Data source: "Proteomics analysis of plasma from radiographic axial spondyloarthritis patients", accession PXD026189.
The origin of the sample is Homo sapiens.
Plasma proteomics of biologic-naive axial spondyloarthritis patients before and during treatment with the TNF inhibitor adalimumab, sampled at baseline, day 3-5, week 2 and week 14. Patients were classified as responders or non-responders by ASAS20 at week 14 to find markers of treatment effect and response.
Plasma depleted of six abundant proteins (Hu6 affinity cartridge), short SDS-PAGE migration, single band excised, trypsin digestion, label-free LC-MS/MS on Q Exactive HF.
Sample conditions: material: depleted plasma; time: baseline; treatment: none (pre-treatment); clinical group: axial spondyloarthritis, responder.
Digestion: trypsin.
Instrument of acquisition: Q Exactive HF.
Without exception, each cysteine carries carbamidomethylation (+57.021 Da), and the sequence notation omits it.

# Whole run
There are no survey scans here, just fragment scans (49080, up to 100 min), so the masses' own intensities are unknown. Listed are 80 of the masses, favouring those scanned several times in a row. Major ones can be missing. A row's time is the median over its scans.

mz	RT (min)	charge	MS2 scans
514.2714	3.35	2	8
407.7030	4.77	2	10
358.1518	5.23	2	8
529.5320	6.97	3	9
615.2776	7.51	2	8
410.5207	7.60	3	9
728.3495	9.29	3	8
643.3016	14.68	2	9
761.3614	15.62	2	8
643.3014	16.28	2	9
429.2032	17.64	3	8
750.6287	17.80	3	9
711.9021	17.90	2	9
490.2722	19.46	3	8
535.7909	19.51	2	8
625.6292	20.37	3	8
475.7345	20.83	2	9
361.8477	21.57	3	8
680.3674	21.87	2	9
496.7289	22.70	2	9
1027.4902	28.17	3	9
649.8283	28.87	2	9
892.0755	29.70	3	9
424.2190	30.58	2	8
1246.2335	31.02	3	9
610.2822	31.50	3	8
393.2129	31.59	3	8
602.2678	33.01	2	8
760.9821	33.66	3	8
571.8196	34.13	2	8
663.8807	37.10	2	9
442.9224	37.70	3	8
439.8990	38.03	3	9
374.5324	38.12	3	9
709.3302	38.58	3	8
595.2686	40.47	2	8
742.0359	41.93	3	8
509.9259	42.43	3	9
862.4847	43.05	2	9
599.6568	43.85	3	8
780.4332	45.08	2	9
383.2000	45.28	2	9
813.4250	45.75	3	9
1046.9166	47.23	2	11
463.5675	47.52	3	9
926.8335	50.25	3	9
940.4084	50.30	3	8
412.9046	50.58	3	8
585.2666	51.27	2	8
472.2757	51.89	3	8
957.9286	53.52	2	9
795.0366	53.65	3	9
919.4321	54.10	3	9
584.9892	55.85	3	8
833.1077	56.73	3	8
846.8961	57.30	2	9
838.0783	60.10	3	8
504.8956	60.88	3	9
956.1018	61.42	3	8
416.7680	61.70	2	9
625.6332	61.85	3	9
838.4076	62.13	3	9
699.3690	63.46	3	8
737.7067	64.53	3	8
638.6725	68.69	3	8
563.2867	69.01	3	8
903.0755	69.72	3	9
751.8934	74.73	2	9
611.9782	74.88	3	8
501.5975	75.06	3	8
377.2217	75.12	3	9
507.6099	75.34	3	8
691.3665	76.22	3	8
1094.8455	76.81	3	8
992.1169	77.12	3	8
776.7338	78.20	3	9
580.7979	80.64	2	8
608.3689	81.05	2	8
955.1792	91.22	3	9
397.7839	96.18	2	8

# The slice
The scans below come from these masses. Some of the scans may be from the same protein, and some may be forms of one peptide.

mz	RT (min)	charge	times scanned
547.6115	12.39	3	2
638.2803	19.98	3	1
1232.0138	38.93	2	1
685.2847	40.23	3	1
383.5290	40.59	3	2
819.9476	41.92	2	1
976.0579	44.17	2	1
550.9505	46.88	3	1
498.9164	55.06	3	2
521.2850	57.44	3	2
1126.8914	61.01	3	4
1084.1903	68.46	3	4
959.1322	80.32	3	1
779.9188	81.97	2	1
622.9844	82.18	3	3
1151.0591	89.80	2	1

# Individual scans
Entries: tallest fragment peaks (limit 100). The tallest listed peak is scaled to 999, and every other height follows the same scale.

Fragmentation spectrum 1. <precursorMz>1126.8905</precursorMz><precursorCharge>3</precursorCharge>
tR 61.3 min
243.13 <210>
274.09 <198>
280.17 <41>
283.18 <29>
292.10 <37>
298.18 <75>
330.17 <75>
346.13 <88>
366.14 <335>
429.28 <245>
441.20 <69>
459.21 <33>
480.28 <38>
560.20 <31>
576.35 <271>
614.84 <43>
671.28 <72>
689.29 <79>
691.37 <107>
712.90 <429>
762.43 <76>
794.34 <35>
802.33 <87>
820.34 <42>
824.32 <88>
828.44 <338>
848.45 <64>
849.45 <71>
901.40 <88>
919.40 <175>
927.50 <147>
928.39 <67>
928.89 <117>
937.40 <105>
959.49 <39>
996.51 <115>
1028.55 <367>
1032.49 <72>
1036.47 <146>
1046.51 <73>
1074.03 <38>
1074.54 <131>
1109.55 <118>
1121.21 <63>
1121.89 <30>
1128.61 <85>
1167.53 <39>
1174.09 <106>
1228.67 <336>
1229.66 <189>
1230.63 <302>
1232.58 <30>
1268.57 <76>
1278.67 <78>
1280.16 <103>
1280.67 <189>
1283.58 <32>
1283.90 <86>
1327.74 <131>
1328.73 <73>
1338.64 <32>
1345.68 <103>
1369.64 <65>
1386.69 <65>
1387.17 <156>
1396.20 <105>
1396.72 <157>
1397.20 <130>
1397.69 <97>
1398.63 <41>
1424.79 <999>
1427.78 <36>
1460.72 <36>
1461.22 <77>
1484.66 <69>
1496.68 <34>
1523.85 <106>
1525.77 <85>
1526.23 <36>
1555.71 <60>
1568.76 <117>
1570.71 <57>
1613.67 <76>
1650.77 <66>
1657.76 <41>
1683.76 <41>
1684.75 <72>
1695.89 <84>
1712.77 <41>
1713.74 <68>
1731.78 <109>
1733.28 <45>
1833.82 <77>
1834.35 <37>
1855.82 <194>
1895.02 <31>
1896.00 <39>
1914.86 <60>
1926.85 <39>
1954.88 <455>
Best hit: LESEETMVLEAHDAQGDVPVTVTVHDFPGKK
Conf.: 0.99
Interpreted peaks:
243.13 b2+
280.17 y5-NH3++
283.18 PGK internal
298.18 PVT internal
330.17 b3+
346.13 ESE internal
429.28 y4+
441.20 b4-H2O+
459.21 b4+
576.35 y5+
614.84 y11++
671.28 b6-H2O+
689.29 b6+
691.37 y6+
712.90 y13++
762.43 y14++
802.33 b7-H2O+
820.34 b7+
828.44 y7+
848.45 y16++
901.40 b8-H2O+
919.40 b8+
927.50 y8+
928.39 b17++
928.89 b17++ M+1
996.51 y19-H2O++
1028.55 y9+
1032.49 b9+
1074.03 y20++
1109.55 y21++
1121.21 precursor-NH3+++
1167.53 b22-NH3++
1174.09 y22++
1228.67 y11+
1230.63 y23++
1232.58 b11+
1280.16 y24++
1280.67 y24++ M+1
1327.74 y12+
1345.68 y25++
1369.64 b12+
1396.20 y26++
1424.79 y13+
1460.72 y27++
1461.22 y27++ M+1
1484.66 b13+
1523.85 y14+
1555.71 b14+
1568.76 y29++
1683.76 b15+
1684.75 b15+ M+1
1695.89 y16+
1855.82 b17+
1895.02 y18+
1954.88 b18+

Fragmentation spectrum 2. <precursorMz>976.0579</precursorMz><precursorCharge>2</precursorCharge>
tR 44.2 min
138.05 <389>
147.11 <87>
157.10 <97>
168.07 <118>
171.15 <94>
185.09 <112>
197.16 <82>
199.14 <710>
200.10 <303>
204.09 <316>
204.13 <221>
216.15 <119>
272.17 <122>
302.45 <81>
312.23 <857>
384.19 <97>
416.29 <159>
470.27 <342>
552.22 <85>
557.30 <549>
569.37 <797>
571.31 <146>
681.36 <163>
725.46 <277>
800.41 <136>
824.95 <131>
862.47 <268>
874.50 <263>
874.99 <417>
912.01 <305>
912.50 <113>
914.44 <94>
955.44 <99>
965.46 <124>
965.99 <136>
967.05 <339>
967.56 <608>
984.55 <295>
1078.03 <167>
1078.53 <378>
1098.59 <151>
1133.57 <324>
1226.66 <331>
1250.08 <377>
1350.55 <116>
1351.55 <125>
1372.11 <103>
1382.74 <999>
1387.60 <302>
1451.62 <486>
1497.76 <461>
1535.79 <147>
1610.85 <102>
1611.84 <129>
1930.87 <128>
Best hit: KVLLDGVQNPRAEDLVGK
Conf.: 0.90
Interpreted peaks:
147.11 y1+
157.10 GV internal
204.13 y2+
416.29 y4+
569.37 b5+
725.46 b7+
824.95 b15++
862.47 y16++
874.50 b16++
874.99 b16++ M+1
912.01 y17++
967.05 precursor-H2O++
967.56 b9+
984.55 y9+
1098.59 y10+
1226.66 y11+
1382.74 y13+
1497.76 y14+
1535.79 b14+
1610.85 y15+
1611.84 y15+ M+1
Likely interfering peptide: AQTTVTCM[+15.9949]ENGWSPTPR, charge 2, m/z 976.44; its peaks: b2+ 200.10, y2+ 272.17, y4+ 470.27, y5+ 557.30, y7+ 800.41, y8+ 914.44, y11+ 1350.55

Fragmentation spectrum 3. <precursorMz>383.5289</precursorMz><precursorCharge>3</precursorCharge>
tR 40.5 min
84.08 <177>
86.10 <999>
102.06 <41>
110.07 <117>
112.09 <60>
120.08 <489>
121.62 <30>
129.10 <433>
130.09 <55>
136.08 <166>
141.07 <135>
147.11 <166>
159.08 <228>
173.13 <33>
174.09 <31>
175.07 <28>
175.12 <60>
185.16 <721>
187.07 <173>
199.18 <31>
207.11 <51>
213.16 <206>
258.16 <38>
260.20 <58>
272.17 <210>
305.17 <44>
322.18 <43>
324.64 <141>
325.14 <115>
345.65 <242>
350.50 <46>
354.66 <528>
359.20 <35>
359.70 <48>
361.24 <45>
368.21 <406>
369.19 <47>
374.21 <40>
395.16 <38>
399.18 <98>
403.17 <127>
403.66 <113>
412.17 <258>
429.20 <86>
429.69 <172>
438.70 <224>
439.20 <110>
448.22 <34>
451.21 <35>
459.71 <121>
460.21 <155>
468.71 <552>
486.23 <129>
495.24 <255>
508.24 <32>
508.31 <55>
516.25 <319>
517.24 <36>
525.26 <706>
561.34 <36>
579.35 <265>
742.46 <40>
Best hit: VLLDGVQNPR and a calcium ion in place of two protons (+37.947 Da), position not fixed by the fragments
Conf.: 0.90
Interpreted peaks:
86.10 imm L/I
112.09 imm R-NH3
175.12 y1+
185.16 a2+
213.16 b2+
272.17 y2+
350.50 y9+++
369.19 y3-NH3+
403.17 y7-H2O++
403.66 y7-NH3++
412.17 y7++
459.71 y8-H2O++
468.71 y8++
516.25 y9-H2O++
525.26 y9++

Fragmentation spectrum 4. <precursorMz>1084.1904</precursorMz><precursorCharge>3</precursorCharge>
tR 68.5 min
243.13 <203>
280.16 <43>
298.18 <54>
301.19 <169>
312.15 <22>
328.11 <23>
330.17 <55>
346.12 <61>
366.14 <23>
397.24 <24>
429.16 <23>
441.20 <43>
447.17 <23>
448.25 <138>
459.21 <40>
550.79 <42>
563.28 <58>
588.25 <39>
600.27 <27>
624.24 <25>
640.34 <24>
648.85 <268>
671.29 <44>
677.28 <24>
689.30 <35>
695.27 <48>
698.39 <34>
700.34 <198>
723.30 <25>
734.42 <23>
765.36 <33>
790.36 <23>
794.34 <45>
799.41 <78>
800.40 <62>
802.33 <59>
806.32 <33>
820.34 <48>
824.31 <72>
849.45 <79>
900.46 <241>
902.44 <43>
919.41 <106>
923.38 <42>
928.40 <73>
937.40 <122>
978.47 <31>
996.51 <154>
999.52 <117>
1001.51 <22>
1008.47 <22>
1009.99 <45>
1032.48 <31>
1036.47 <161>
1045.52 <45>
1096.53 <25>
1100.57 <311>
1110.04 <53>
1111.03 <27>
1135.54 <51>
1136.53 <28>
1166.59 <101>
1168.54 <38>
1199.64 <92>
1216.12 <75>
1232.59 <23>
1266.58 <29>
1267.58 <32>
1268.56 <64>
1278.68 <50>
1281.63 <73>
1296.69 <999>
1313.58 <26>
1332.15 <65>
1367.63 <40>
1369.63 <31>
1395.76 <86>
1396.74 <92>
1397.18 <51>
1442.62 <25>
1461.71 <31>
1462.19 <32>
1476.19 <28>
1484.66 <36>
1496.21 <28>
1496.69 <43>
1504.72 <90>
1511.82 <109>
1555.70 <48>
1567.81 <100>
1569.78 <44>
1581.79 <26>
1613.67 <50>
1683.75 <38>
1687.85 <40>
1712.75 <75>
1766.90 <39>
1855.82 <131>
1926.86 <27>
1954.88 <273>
Relative to scan 1, the neutral mass is about 128.10 Da lighter. The peaks in common include scan 1's b7+, b8+, b12+, b13+, b14+, b15+, b17++ and b18+. Shifted by that mass: scan 1's y4+ to 301.19 (y3+ here), y5+ to 448.25 (y4+ here), y6+ to 563.28 (y5+ here), y7+ to 700.34 (y6+ here), y8+ to 799.41 (y7+ here).
Best hit: LESEETMVLEAHDAQGDVPVTVTVHDFPGK
Conf.: 0.99
Interpreted peaks:
243.13 b2+
280.16 PVT-H2O internal
298.18 PVT internal
301.19 y3+
312.15 b3-H2O+
328.11 ESE-H2O internal
330.17 b3+
346.12 ESE internal
397.24 VPVT internal
441.20 b4-H2O+
447.17 SEET internal
448.25 y4+
459.21 b4+
550.79 y10++
563.28 y5+
588.25 b5+
648.85 y12++
671.29 b6-H2O+
689.30 b6+
698.39 y13++
700.34 y6+
799.41 y7+
802.33 b7-H2O+
820.34 b7+
900.46 y8+
919.41 b8+
928.40 b17++
999.52 y9+
1009.99 y19++
1045.52 y20++
1100.57 y10+
1110.04 y21++
1166.59 y22++
1199.64 y11+
1216.12 y23++
1278.68 y12-H2O+
1281.63 y24++
1296.69 y12+
1332.15 y25++
1369.63 b12+
1395.76 y13+
1484.66 b13+
1496.21 y28-NH3++
1504.72 y28++
1555.70 b14+
1567.81 y15+
1683.75 b15+
1766.90 y17+
1926.86 a18+
1954.88 b18+

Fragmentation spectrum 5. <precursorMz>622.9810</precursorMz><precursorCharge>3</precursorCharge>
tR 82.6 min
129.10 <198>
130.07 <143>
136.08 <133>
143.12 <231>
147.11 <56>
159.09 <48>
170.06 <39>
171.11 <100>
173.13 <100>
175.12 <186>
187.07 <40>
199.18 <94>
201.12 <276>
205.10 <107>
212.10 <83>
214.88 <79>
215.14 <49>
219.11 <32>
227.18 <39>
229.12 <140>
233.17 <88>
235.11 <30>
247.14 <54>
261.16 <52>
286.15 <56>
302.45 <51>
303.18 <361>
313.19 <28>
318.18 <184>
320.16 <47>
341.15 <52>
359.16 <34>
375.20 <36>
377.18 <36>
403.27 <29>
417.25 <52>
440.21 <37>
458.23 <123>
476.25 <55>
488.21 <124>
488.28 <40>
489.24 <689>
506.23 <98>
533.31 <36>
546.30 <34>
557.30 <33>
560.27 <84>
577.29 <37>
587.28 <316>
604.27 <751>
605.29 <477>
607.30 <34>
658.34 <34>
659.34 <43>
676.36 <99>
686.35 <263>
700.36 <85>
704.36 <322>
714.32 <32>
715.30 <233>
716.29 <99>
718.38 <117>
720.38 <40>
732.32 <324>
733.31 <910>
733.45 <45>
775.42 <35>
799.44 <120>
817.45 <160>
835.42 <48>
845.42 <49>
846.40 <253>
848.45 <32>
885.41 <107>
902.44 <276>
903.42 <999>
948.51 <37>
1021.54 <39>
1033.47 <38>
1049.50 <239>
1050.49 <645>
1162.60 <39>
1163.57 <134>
Best hit: VEGTAFVIFGIQ[+0.9840]DGEQR
Conf.: 0.98
Interpreted peaks:
143.12 GI-CO internal
171.11 GI internal
175.12 y1+
187.07 EG internal
201.12 a2+
205.10 FG internal
219.11 AF internal
229.12 b2+
233.17 IF-CO internal
247.14 FV internal
261.16 IF internal
286.15 y2-NH3+
303.18 y2+
318.18 AFV internal
320.16 TAF internal
377.18 GTAF internal
417.25 VIFG internal
440.21 b5-H2O+
458.23 b5+
489.24 y4+
587.28 b6-H2O+
604.27 y5+
605.29 b6+
676.36 a7+
686.35 b7-H2O+
704.36 b7+
715.30 y6-H2O+
716.29 y6-NH3+
733.31 y6+
799.44 b8-H2O+
817.45 b8+
846.40 y7+
885.41 y8-H2O+
903.42 y8+
1021.54 b10+
1033.47 y9-NH3+
1050.49 y9+
1163.57 y10+

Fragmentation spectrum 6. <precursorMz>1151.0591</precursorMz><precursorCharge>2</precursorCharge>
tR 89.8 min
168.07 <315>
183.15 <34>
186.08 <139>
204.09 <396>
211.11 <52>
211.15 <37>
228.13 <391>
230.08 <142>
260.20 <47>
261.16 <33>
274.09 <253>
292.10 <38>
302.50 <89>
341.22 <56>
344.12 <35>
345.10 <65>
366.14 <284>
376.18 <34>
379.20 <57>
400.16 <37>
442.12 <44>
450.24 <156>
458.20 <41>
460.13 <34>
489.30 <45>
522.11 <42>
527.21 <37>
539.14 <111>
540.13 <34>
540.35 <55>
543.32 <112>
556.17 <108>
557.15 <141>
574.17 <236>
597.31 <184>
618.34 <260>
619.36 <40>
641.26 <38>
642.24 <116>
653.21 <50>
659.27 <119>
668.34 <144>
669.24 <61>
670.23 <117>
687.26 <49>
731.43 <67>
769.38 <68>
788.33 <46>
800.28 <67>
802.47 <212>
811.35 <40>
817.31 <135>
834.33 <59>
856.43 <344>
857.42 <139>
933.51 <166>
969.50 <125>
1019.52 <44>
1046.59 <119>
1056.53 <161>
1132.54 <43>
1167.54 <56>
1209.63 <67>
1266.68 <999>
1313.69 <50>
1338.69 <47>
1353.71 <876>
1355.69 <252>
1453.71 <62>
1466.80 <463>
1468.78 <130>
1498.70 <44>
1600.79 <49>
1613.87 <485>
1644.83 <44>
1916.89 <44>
Best hit: NDN[+0.9840]DNIFLSPLSISTAFAMTK at M+1
Conf.: 0.85
Lower-ranked matches: something else - 0.15
Interpreted peaks:
183.15 PL-CO internal
211.15 PL internal
228.13 NI internal
230.08 b2+
261.16 IF internal
345.10 b3+
379.20 y3+
442.12 b4-H2O+
450.24 y4+
460.13 b4+
556.17 b5-H2O+
557.15 b5-NH3+
574.17 b5+
597.31 y5+
659.27 a6+
668.34 y6+
669.24 b6-H2O+
670.23 b6-NH3+
687.26 b6+
769.38 y7+
817.31 b7-NH3+
834.33 b7+
856.43 y8+
969.50 y9+
1056.53 y10+
1266.68 y12+
1353.71 y13+
1466.80 y14+
1613.87 y15+

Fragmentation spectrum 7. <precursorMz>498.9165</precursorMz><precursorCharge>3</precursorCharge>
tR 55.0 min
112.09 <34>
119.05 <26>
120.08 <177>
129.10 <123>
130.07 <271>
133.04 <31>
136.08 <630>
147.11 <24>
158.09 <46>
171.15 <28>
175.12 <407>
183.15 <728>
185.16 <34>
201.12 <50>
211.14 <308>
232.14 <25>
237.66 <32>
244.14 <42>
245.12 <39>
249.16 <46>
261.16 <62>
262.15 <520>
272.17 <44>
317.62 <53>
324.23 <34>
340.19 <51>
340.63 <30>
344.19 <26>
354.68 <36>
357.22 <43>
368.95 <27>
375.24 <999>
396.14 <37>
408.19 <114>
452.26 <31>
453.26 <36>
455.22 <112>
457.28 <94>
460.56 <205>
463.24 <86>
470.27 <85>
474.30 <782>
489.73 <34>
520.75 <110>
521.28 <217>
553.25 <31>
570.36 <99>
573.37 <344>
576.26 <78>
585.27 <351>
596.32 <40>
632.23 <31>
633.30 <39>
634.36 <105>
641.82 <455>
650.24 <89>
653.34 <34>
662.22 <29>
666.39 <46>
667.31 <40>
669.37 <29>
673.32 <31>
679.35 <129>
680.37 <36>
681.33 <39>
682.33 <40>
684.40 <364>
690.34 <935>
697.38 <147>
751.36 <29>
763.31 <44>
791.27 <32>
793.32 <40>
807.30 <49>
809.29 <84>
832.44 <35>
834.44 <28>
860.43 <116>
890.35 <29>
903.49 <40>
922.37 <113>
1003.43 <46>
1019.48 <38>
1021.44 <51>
Best hit: IPIEDGSGEVVLSR with an aluminium ion in place of three protons (+23.958 Da) (unlocalised)
Conf.: 0.90
Interpreted peaks:
112.09 imm R-NH3
158.09 y1-NH3+
175.12 y1+
183.15 a2+
201.12 LS internal
211.14 b2+
237.66 y4++
244.14 y2-H2O+
245.12 y2-NH3+
262.15 y2+
324.23 b3+
357.22 y3-H2O+
375.24 y3+
457.28 y4-NH3+
474.30 y4+
573.37 y5+
682.33 y13-H2O++
684.40 y6-H2O+
793.32 b8+
903.49 y9+
922.37 b9+
1003.43 b10-H2O+
1021.44 b10+

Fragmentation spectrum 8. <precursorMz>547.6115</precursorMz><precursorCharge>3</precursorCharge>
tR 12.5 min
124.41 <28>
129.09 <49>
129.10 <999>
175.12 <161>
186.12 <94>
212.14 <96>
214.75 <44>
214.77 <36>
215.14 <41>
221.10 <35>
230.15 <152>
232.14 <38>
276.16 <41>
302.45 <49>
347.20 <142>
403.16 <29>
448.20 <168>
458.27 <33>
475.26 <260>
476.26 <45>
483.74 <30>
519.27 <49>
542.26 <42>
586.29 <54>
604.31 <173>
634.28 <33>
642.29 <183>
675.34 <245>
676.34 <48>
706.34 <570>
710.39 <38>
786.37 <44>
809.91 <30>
Best hit: TKKQELSEAEQATR, carrying a sodium ion in place of a proton (+21.982 Da) at an undetermined site
Conf.: 0.90
Interpreted peaks:
175.12 y1+
212.14 b2-H2O+
230.15 b2+
276.16 y2+
347.20 y3+
475.26 y4+
483.74 b8++
519.27 b9++
586.29 y5-H2O+
604.31 y5+
642.29 y11++
675.34 y6+
706.34 y12++
786.37 y7-H2O+

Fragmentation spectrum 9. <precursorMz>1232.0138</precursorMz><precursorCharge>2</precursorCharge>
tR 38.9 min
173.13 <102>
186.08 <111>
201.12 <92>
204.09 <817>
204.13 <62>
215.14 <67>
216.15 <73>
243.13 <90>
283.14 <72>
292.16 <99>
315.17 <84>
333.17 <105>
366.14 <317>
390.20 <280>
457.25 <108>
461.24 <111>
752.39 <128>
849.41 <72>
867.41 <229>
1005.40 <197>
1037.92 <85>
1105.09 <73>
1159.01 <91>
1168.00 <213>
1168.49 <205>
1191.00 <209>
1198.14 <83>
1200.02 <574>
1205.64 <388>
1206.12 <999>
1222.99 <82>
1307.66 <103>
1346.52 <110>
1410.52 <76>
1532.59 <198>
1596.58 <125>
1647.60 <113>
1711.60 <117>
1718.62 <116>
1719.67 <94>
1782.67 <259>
Best hit: ELFYKADGESCSASM[+15.9949]M[+15.9949]YQEGK
Conf.: 0.99
Interpreted peaks:
204.13 y2+
215.14 a2+
243.13 b2+
315.17 y3-H2O+
333.17 y3+
390.20 b3+
461.24 y4+
752.39 b6+
849.41 b7-H2O+
867.41 b7+
1005.40 y8+
1222.99 precursor-H2O++
1410.52 y12+
1532.59 y14-CH4SO+
1596.58 y14+
1647.60 y15-CH4SO+
1711.60 y15+
1782.67 y16+

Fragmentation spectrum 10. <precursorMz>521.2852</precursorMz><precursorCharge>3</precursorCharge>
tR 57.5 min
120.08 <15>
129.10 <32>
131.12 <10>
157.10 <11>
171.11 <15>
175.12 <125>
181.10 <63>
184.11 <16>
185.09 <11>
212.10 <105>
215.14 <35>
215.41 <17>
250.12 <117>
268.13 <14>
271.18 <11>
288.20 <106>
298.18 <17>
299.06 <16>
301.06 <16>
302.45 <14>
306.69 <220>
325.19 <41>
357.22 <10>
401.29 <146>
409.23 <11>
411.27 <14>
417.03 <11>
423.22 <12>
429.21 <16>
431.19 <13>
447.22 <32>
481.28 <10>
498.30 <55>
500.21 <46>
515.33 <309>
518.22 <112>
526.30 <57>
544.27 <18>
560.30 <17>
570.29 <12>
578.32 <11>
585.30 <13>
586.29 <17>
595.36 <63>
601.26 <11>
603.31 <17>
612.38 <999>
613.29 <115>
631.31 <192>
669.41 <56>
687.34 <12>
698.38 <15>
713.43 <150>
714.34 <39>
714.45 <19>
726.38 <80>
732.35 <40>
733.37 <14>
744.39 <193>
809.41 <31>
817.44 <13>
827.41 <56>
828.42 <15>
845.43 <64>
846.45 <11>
Best hit: GSPMYSIITPNILR
Conf.: 0.99
Interpreted peaks:
157.10 SP-CO internal
175.12 y1+
184.11 PN-CO internal
185.09 SP internal
212.10 PN internal
215.14 IT internal
271.18 y2-NH3+
288.20 y2+
298.18 y5-NH3++
306.69 y5++
325.19 PNI internal
357.22 y6++
401.29 y3+
498.30 y4-NH3+
515.33 y4+
612.38 y5+
713.43 y6+
744.39 y13-NH3++

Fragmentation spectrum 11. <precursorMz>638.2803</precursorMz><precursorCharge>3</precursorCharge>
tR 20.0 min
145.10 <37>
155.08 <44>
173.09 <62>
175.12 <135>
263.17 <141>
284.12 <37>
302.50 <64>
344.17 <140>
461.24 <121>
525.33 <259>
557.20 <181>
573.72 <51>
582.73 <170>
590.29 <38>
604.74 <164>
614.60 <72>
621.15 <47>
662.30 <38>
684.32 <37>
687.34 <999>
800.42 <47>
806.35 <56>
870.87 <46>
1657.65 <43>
Best hit: ATEDEGSEQKIPEATNR plus a potassium ion in place of a proton (+37.956 Da), site not determined
Conf.: 0.90
Interpreted peaks:
145.10 a2+
155.08 b2-H2O+
173.09 b2+
175.12 y1+
284.12 b3-H2O+
344.17 y6++
461.24 y4+
557.20 b10++
604.74 b11-H2O++
614.60 y16+++
684.32 y12++
687.34 y6+
800.42 y7+
806.35 y14++
870.87 y15++

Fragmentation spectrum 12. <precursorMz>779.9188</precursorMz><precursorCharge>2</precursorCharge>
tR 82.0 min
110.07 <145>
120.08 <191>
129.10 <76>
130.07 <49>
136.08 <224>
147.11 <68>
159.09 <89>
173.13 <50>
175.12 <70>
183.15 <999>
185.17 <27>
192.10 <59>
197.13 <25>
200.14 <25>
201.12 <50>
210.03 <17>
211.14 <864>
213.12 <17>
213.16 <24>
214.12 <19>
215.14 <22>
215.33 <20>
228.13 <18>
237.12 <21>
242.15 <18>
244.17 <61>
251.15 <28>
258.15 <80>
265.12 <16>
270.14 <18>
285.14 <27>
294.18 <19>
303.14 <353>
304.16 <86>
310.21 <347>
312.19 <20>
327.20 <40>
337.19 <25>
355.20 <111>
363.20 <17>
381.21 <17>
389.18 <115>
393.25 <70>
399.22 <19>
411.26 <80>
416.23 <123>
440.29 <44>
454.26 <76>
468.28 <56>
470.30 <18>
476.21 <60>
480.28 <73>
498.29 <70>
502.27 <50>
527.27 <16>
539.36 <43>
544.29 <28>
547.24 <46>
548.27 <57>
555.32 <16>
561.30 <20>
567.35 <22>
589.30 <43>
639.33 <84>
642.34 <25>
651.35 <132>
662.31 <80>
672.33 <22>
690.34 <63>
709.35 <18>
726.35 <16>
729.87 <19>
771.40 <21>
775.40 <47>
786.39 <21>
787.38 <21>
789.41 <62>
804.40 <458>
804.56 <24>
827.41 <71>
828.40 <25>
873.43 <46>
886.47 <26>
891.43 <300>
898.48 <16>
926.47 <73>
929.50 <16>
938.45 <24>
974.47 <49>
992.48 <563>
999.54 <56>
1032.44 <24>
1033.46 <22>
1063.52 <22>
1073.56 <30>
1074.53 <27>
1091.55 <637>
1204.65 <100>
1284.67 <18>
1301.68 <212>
Best hit: SGIPIVTSPYQIHF
Conf.: 0.99
Interpreted peaks:
110.07 imm H
120.08 imm F
136.08 imm Y
173.13 VT-CO internal
183.15 IP-CO internal
185.17 IV-CO internal
201.12 VT internal
211.14 IP internal
213.16 IV internal
242.15 QI internal
251.15 IH internal
258.15 b3+
285.14 y2-H2O+
303.14 y2+
310.21 PIV internal
327.20 a4+
337.19 b4-H2O+
355.20 b4+
389.18 PYQ internal
411.26 PIVT internal
416.23 y3+
440.29 a5+
468.28 b5+
476.21 SPYQ internal
498.29 PIVTS internal
502.27 PYQI internal
527.27 y4-NH3+
539.36 a6+
544.29 y4+
567.35 b6+
639.33 PYQIH internal
642.34 y11-H2O++
651.35 y11++
771.40 precursor-NH3++
787.38 y6-NH3+
804.40 y6+
873.43 y7-H2O+
891.43 y7+
974.47 y8-H2O+
992.48 y8+
1074.53 y9-NH3+
1091.55 y9+
1204.65 y10+
1284.67 y11-NH3+
1301.68 y11+

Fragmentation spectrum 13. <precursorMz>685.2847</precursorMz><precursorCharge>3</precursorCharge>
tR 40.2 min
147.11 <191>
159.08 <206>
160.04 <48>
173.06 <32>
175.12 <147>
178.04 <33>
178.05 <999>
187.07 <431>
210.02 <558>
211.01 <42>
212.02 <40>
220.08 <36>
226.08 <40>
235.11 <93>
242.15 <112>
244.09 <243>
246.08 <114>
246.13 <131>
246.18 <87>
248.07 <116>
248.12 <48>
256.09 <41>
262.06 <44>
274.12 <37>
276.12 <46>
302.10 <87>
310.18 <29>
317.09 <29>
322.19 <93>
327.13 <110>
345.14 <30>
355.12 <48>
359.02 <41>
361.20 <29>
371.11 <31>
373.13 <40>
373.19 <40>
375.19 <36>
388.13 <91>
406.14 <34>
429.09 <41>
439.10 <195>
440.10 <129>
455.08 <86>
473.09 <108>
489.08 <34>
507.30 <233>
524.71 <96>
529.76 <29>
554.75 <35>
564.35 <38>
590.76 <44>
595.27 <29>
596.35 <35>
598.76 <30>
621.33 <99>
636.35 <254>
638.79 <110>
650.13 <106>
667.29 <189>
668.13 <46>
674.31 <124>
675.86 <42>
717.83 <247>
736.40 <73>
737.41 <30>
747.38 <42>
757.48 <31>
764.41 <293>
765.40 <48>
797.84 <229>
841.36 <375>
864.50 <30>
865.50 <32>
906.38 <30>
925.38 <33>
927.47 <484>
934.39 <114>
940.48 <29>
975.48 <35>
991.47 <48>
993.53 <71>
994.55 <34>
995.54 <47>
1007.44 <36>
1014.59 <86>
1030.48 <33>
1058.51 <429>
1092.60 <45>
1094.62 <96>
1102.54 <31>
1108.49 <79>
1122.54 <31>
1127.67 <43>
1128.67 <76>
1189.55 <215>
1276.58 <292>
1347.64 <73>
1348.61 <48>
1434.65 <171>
Best hit: ADGESCSASMMYQEGKFR
Conf.: 0.99
Interpreted peaks:
159.08 a2+
173.06 DG internal
175.12 y1+
187.07 b2+
220.08 SC-CO internal
226.08 b3-H2O+
244.09 b3+
248.07 SC internal
302.10 DGE internal
322.19 y2+
345.14 a4+
355.12 b4-H2O+
373.13 b4+
406.14 SCSA internal
507.30 y4+
529.76 y8++
595.27 y9++
636.35 y5+
638.79 y10++
674.31 y11++
717.83 y12++
747.38 y6-NH3+
764.41 y6+
797.84 y13++
841.36 y14++
925.38 y16-H2O++
927.47 y7+
934.39 y16++
1058.51 y8+
1189.55 y9+
1276.58 y10+
1434.65 y12+

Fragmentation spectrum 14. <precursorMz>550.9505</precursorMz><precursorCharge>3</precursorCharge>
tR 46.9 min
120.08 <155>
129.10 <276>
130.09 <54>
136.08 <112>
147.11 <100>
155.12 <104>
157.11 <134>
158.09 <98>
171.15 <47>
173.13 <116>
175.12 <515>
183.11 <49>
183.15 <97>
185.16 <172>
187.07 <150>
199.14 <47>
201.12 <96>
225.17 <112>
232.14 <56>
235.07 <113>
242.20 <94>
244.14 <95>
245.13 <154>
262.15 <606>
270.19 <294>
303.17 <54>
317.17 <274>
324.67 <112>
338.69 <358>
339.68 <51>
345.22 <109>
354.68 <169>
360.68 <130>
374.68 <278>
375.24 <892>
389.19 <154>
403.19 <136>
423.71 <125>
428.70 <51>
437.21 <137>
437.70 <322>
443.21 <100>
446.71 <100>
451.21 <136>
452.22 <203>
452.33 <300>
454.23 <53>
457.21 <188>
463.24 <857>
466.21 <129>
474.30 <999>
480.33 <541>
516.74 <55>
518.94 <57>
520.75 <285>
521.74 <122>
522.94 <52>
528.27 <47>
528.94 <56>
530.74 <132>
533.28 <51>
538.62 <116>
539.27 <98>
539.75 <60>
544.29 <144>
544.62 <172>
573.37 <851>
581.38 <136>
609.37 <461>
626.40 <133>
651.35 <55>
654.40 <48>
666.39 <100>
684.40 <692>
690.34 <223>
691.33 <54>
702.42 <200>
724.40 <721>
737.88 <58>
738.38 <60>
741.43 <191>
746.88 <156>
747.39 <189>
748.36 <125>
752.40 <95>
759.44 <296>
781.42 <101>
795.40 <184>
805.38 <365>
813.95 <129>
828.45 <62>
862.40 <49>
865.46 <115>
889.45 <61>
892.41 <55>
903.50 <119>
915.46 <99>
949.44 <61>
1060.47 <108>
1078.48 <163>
Against scan 7, the neutral mass is about 156.10 Da heavier. The peaks in common include scan 7's y1+, y2+, y3+, y4+, y5+ and y9+. Shifted by that mass: that scan's b3+ to 480.33 (b4+ here), b8+ to 949.44 (b9+ here), b9+ to 1078.48 (b10+ here).
Best hit: RIPIEDGSGEVVLSR with an aluminium ion in place of three protons (+23.958 Da); the site is not settled
Conf.: 0.90
Interpreted peaks:
157.11 y1-H2O+
158.09 y1-NH3+
171.15 VV-CO internal
173.13 LS-CO internal
175.12 y1+
183.11 LS-H2O internal
187.07 GE internal
199.14 VV internal
201.12 LS internal
242.20 a2+
244.14 y2-H2O+
245.13 y2-NH3+
262.15 y2+
270.19 b2+
374.68 b6++
375.24 y3+
403.19 b7++
437.70 b8-H2O++
446.71 b8++
452.33 a4+
466.21 b9-H2O++
474.30 y4+
480.33 b4+
521.74 y10++
530.74 b10-H2O++
539.75 b10++
573.37 y5+
581.38 a5+
609.37 b5+
684.40 y6-H2O+
691.33 y13++
702.42 y6+
741.43 y7-H2O+
748.36 b6+
759.44 y7+
805.38 b7+
828.45 y8-H2O+
892.41 b8+
903.50 y9+
949.44 b9+
1060.47 b10-H2O+
1078.48 b10+

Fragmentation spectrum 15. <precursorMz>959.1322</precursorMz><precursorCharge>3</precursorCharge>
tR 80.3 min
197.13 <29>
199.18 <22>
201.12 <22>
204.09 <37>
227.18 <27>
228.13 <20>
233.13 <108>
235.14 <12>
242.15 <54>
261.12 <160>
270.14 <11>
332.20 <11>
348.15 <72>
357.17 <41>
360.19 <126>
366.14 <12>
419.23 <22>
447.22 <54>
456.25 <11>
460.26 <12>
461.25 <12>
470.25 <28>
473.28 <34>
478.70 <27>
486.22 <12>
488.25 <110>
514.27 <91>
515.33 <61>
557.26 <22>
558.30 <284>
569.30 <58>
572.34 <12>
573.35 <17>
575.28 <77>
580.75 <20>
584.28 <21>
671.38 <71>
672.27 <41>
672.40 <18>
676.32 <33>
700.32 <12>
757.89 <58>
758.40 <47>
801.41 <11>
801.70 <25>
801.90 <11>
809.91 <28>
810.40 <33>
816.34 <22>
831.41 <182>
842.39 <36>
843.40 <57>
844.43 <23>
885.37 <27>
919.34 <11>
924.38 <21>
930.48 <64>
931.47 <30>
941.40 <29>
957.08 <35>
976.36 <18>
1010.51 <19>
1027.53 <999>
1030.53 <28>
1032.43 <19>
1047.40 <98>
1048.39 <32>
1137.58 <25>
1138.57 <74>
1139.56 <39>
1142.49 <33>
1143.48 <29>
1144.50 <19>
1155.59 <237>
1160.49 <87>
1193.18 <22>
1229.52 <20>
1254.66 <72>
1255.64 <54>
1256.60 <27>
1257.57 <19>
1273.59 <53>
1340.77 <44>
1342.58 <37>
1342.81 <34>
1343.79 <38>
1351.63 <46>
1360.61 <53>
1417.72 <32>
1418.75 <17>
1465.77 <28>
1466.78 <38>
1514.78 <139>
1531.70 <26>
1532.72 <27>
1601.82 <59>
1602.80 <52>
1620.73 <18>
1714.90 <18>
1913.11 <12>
Best hit: LQEDADGSCALLSPYVQPVCLPSGAAR at M+1
Conf.: 0.90
Interpreted peaks:
197.13 PV internal
199.18 LL-CO internal
201.12 LS internal
227.18 LL internal
228.13 VQ internal
233.13 PY-CO internal
242.15 b2+
261.12 PY internal
348.15 SPY internal
360.19 PYV internal
447.22 SPYV internal
461.25 y5+
470.25 PVCL internal
486.22 b4+
488.25 PYVQ internal
514.27 y10++
557.26 b5+
558.30 y6+
569.30 y11-H2O++
671.38 y7+
672.27 b6+
757.89 y14++
801.41 y15++
816.34 b8+
831.41 y8+
930.48 y9+
976.36 b9+
1010.51 y10-NH3+
1027.53 y10+
1047.40 b10+
1137.58 y11-H2O+
1138.57 y11-NH3+
1142.49 b11-H2O+
1143.48 b11-NH3+
1155.59 y11+
1160.49 b11+
1254.66 y12+
1273.59 b12+
1342.58 b13-H2O+
1360.61 b13+
1417.72 y13+
1514.78 y14+
1601.82 y15+
1620.73 b15+
1714.90 y16+

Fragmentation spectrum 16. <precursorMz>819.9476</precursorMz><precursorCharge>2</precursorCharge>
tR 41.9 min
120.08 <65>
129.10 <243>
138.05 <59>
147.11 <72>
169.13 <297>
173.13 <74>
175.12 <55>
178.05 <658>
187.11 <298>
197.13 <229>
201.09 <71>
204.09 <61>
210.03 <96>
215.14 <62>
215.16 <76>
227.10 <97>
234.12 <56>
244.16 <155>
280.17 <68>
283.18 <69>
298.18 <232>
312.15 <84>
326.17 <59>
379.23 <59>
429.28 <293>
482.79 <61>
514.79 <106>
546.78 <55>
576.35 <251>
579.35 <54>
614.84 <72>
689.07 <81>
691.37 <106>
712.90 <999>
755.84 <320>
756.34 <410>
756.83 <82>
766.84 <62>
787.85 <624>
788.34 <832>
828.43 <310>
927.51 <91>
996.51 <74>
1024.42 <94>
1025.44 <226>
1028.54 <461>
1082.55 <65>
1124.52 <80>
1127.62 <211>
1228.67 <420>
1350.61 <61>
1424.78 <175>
Relative to scan 1, the neutral mass is about 1739.77 Da lighter. Shared peaks include scan 1's y6+, y7+, y8+, y9+, y11+, y11++, y13+ and y13++.
Best hit: DVPVTVTVHDFPGKK
Conf.: 0.99
Interpreted peaks:
120.08 imm F
129.10 y1-H2O+
147.11 y1+
169.13 VP-CO internal
187.11 a2+
197.13 VP internal
280.17 PVT-H2O internal
283.18 PGK internal
298.18 PVT internal
312.15 b3+
429.28 y4+
576.35 y5+
614.84 y11++
691.37 y6+
712.90 y13++
828.43 y7+
927.51 y8+
1028.54 y9+
1127.62 y10+
1228.67 y11+
1424.78 y13+

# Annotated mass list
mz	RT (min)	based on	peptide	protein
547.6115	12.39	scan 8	TKKQELSEAEQATR with a sodium ion in place of a proton (+21.982 Da) (unlocalised)	C3
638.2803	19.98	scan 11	ATEDEGSEQKIPEATNR and a potassium ion in place of a proton (+37.956 Da), position not fixed by the fragments	SERPINC1
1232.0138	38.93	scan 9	ELFYKADGESCSASM[+15.9949]M[+15.9949]YQEGK	SERPINC1
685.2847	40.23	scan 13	ADGESCSASMMYQEGKFR	SERPINC1
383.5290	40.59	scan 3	VLLDGVQNPR and a calcium ion in place of two protons (+37.947 Da), position not fixed by the fragments	C3
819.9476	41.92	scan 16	DVPVTVTVHDFPGKK	C3
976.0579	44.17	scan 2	KVLLDGVQNPRAEDLVGK	C3
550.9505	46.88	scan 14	RIPIEDGSGEVVLSR + an aluminium ion in place of three protons (+23.958 Da) (site open)	C3
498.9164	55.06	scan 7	IPIEDGSGEVVLSR + an aluminium ion in place of three protons (+23.958 Da) (site open)	C3
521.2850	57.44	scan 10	GSPMYSIITPNILR	C3
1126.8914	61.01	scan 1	LESEETMVLEAHDAQGDVPVTVTVHDFPGKK	C3
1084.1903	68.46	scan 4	LESEETMVLEAHDAQGDVPVTVTVHDFPGK	C3
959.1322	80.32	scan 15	LQEDADGSCALLSPYVQPVCLPSGAAR at M+1	-
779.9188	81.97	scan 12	SGIPIVTSPYQIHF	C3
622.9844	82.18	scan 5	VEGTAFVIFGIQ[+0.9840]DGEQR	C3
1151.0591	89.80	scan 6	NDN[+0.9840]DNIFLSPLSISTAFAMTK at M+1	SERPINC1

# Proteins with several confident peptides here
- Scans 1, 2, 3, 4, 5, 7, 8, 10, 12, 14 and 16: 11 peptides of Complement C3 (C3, P01024). These scans cover residues 22-66, 265-281, 290-322, 344-357 and 426-439 of its 1663 residues.
- Scans 6, 9, 11 and 13: 4 peptides of Antithrombin-III (SERPINC1, P01008). These scans cover residues 62-78, 103-123 and 269-291 of its 464 residues.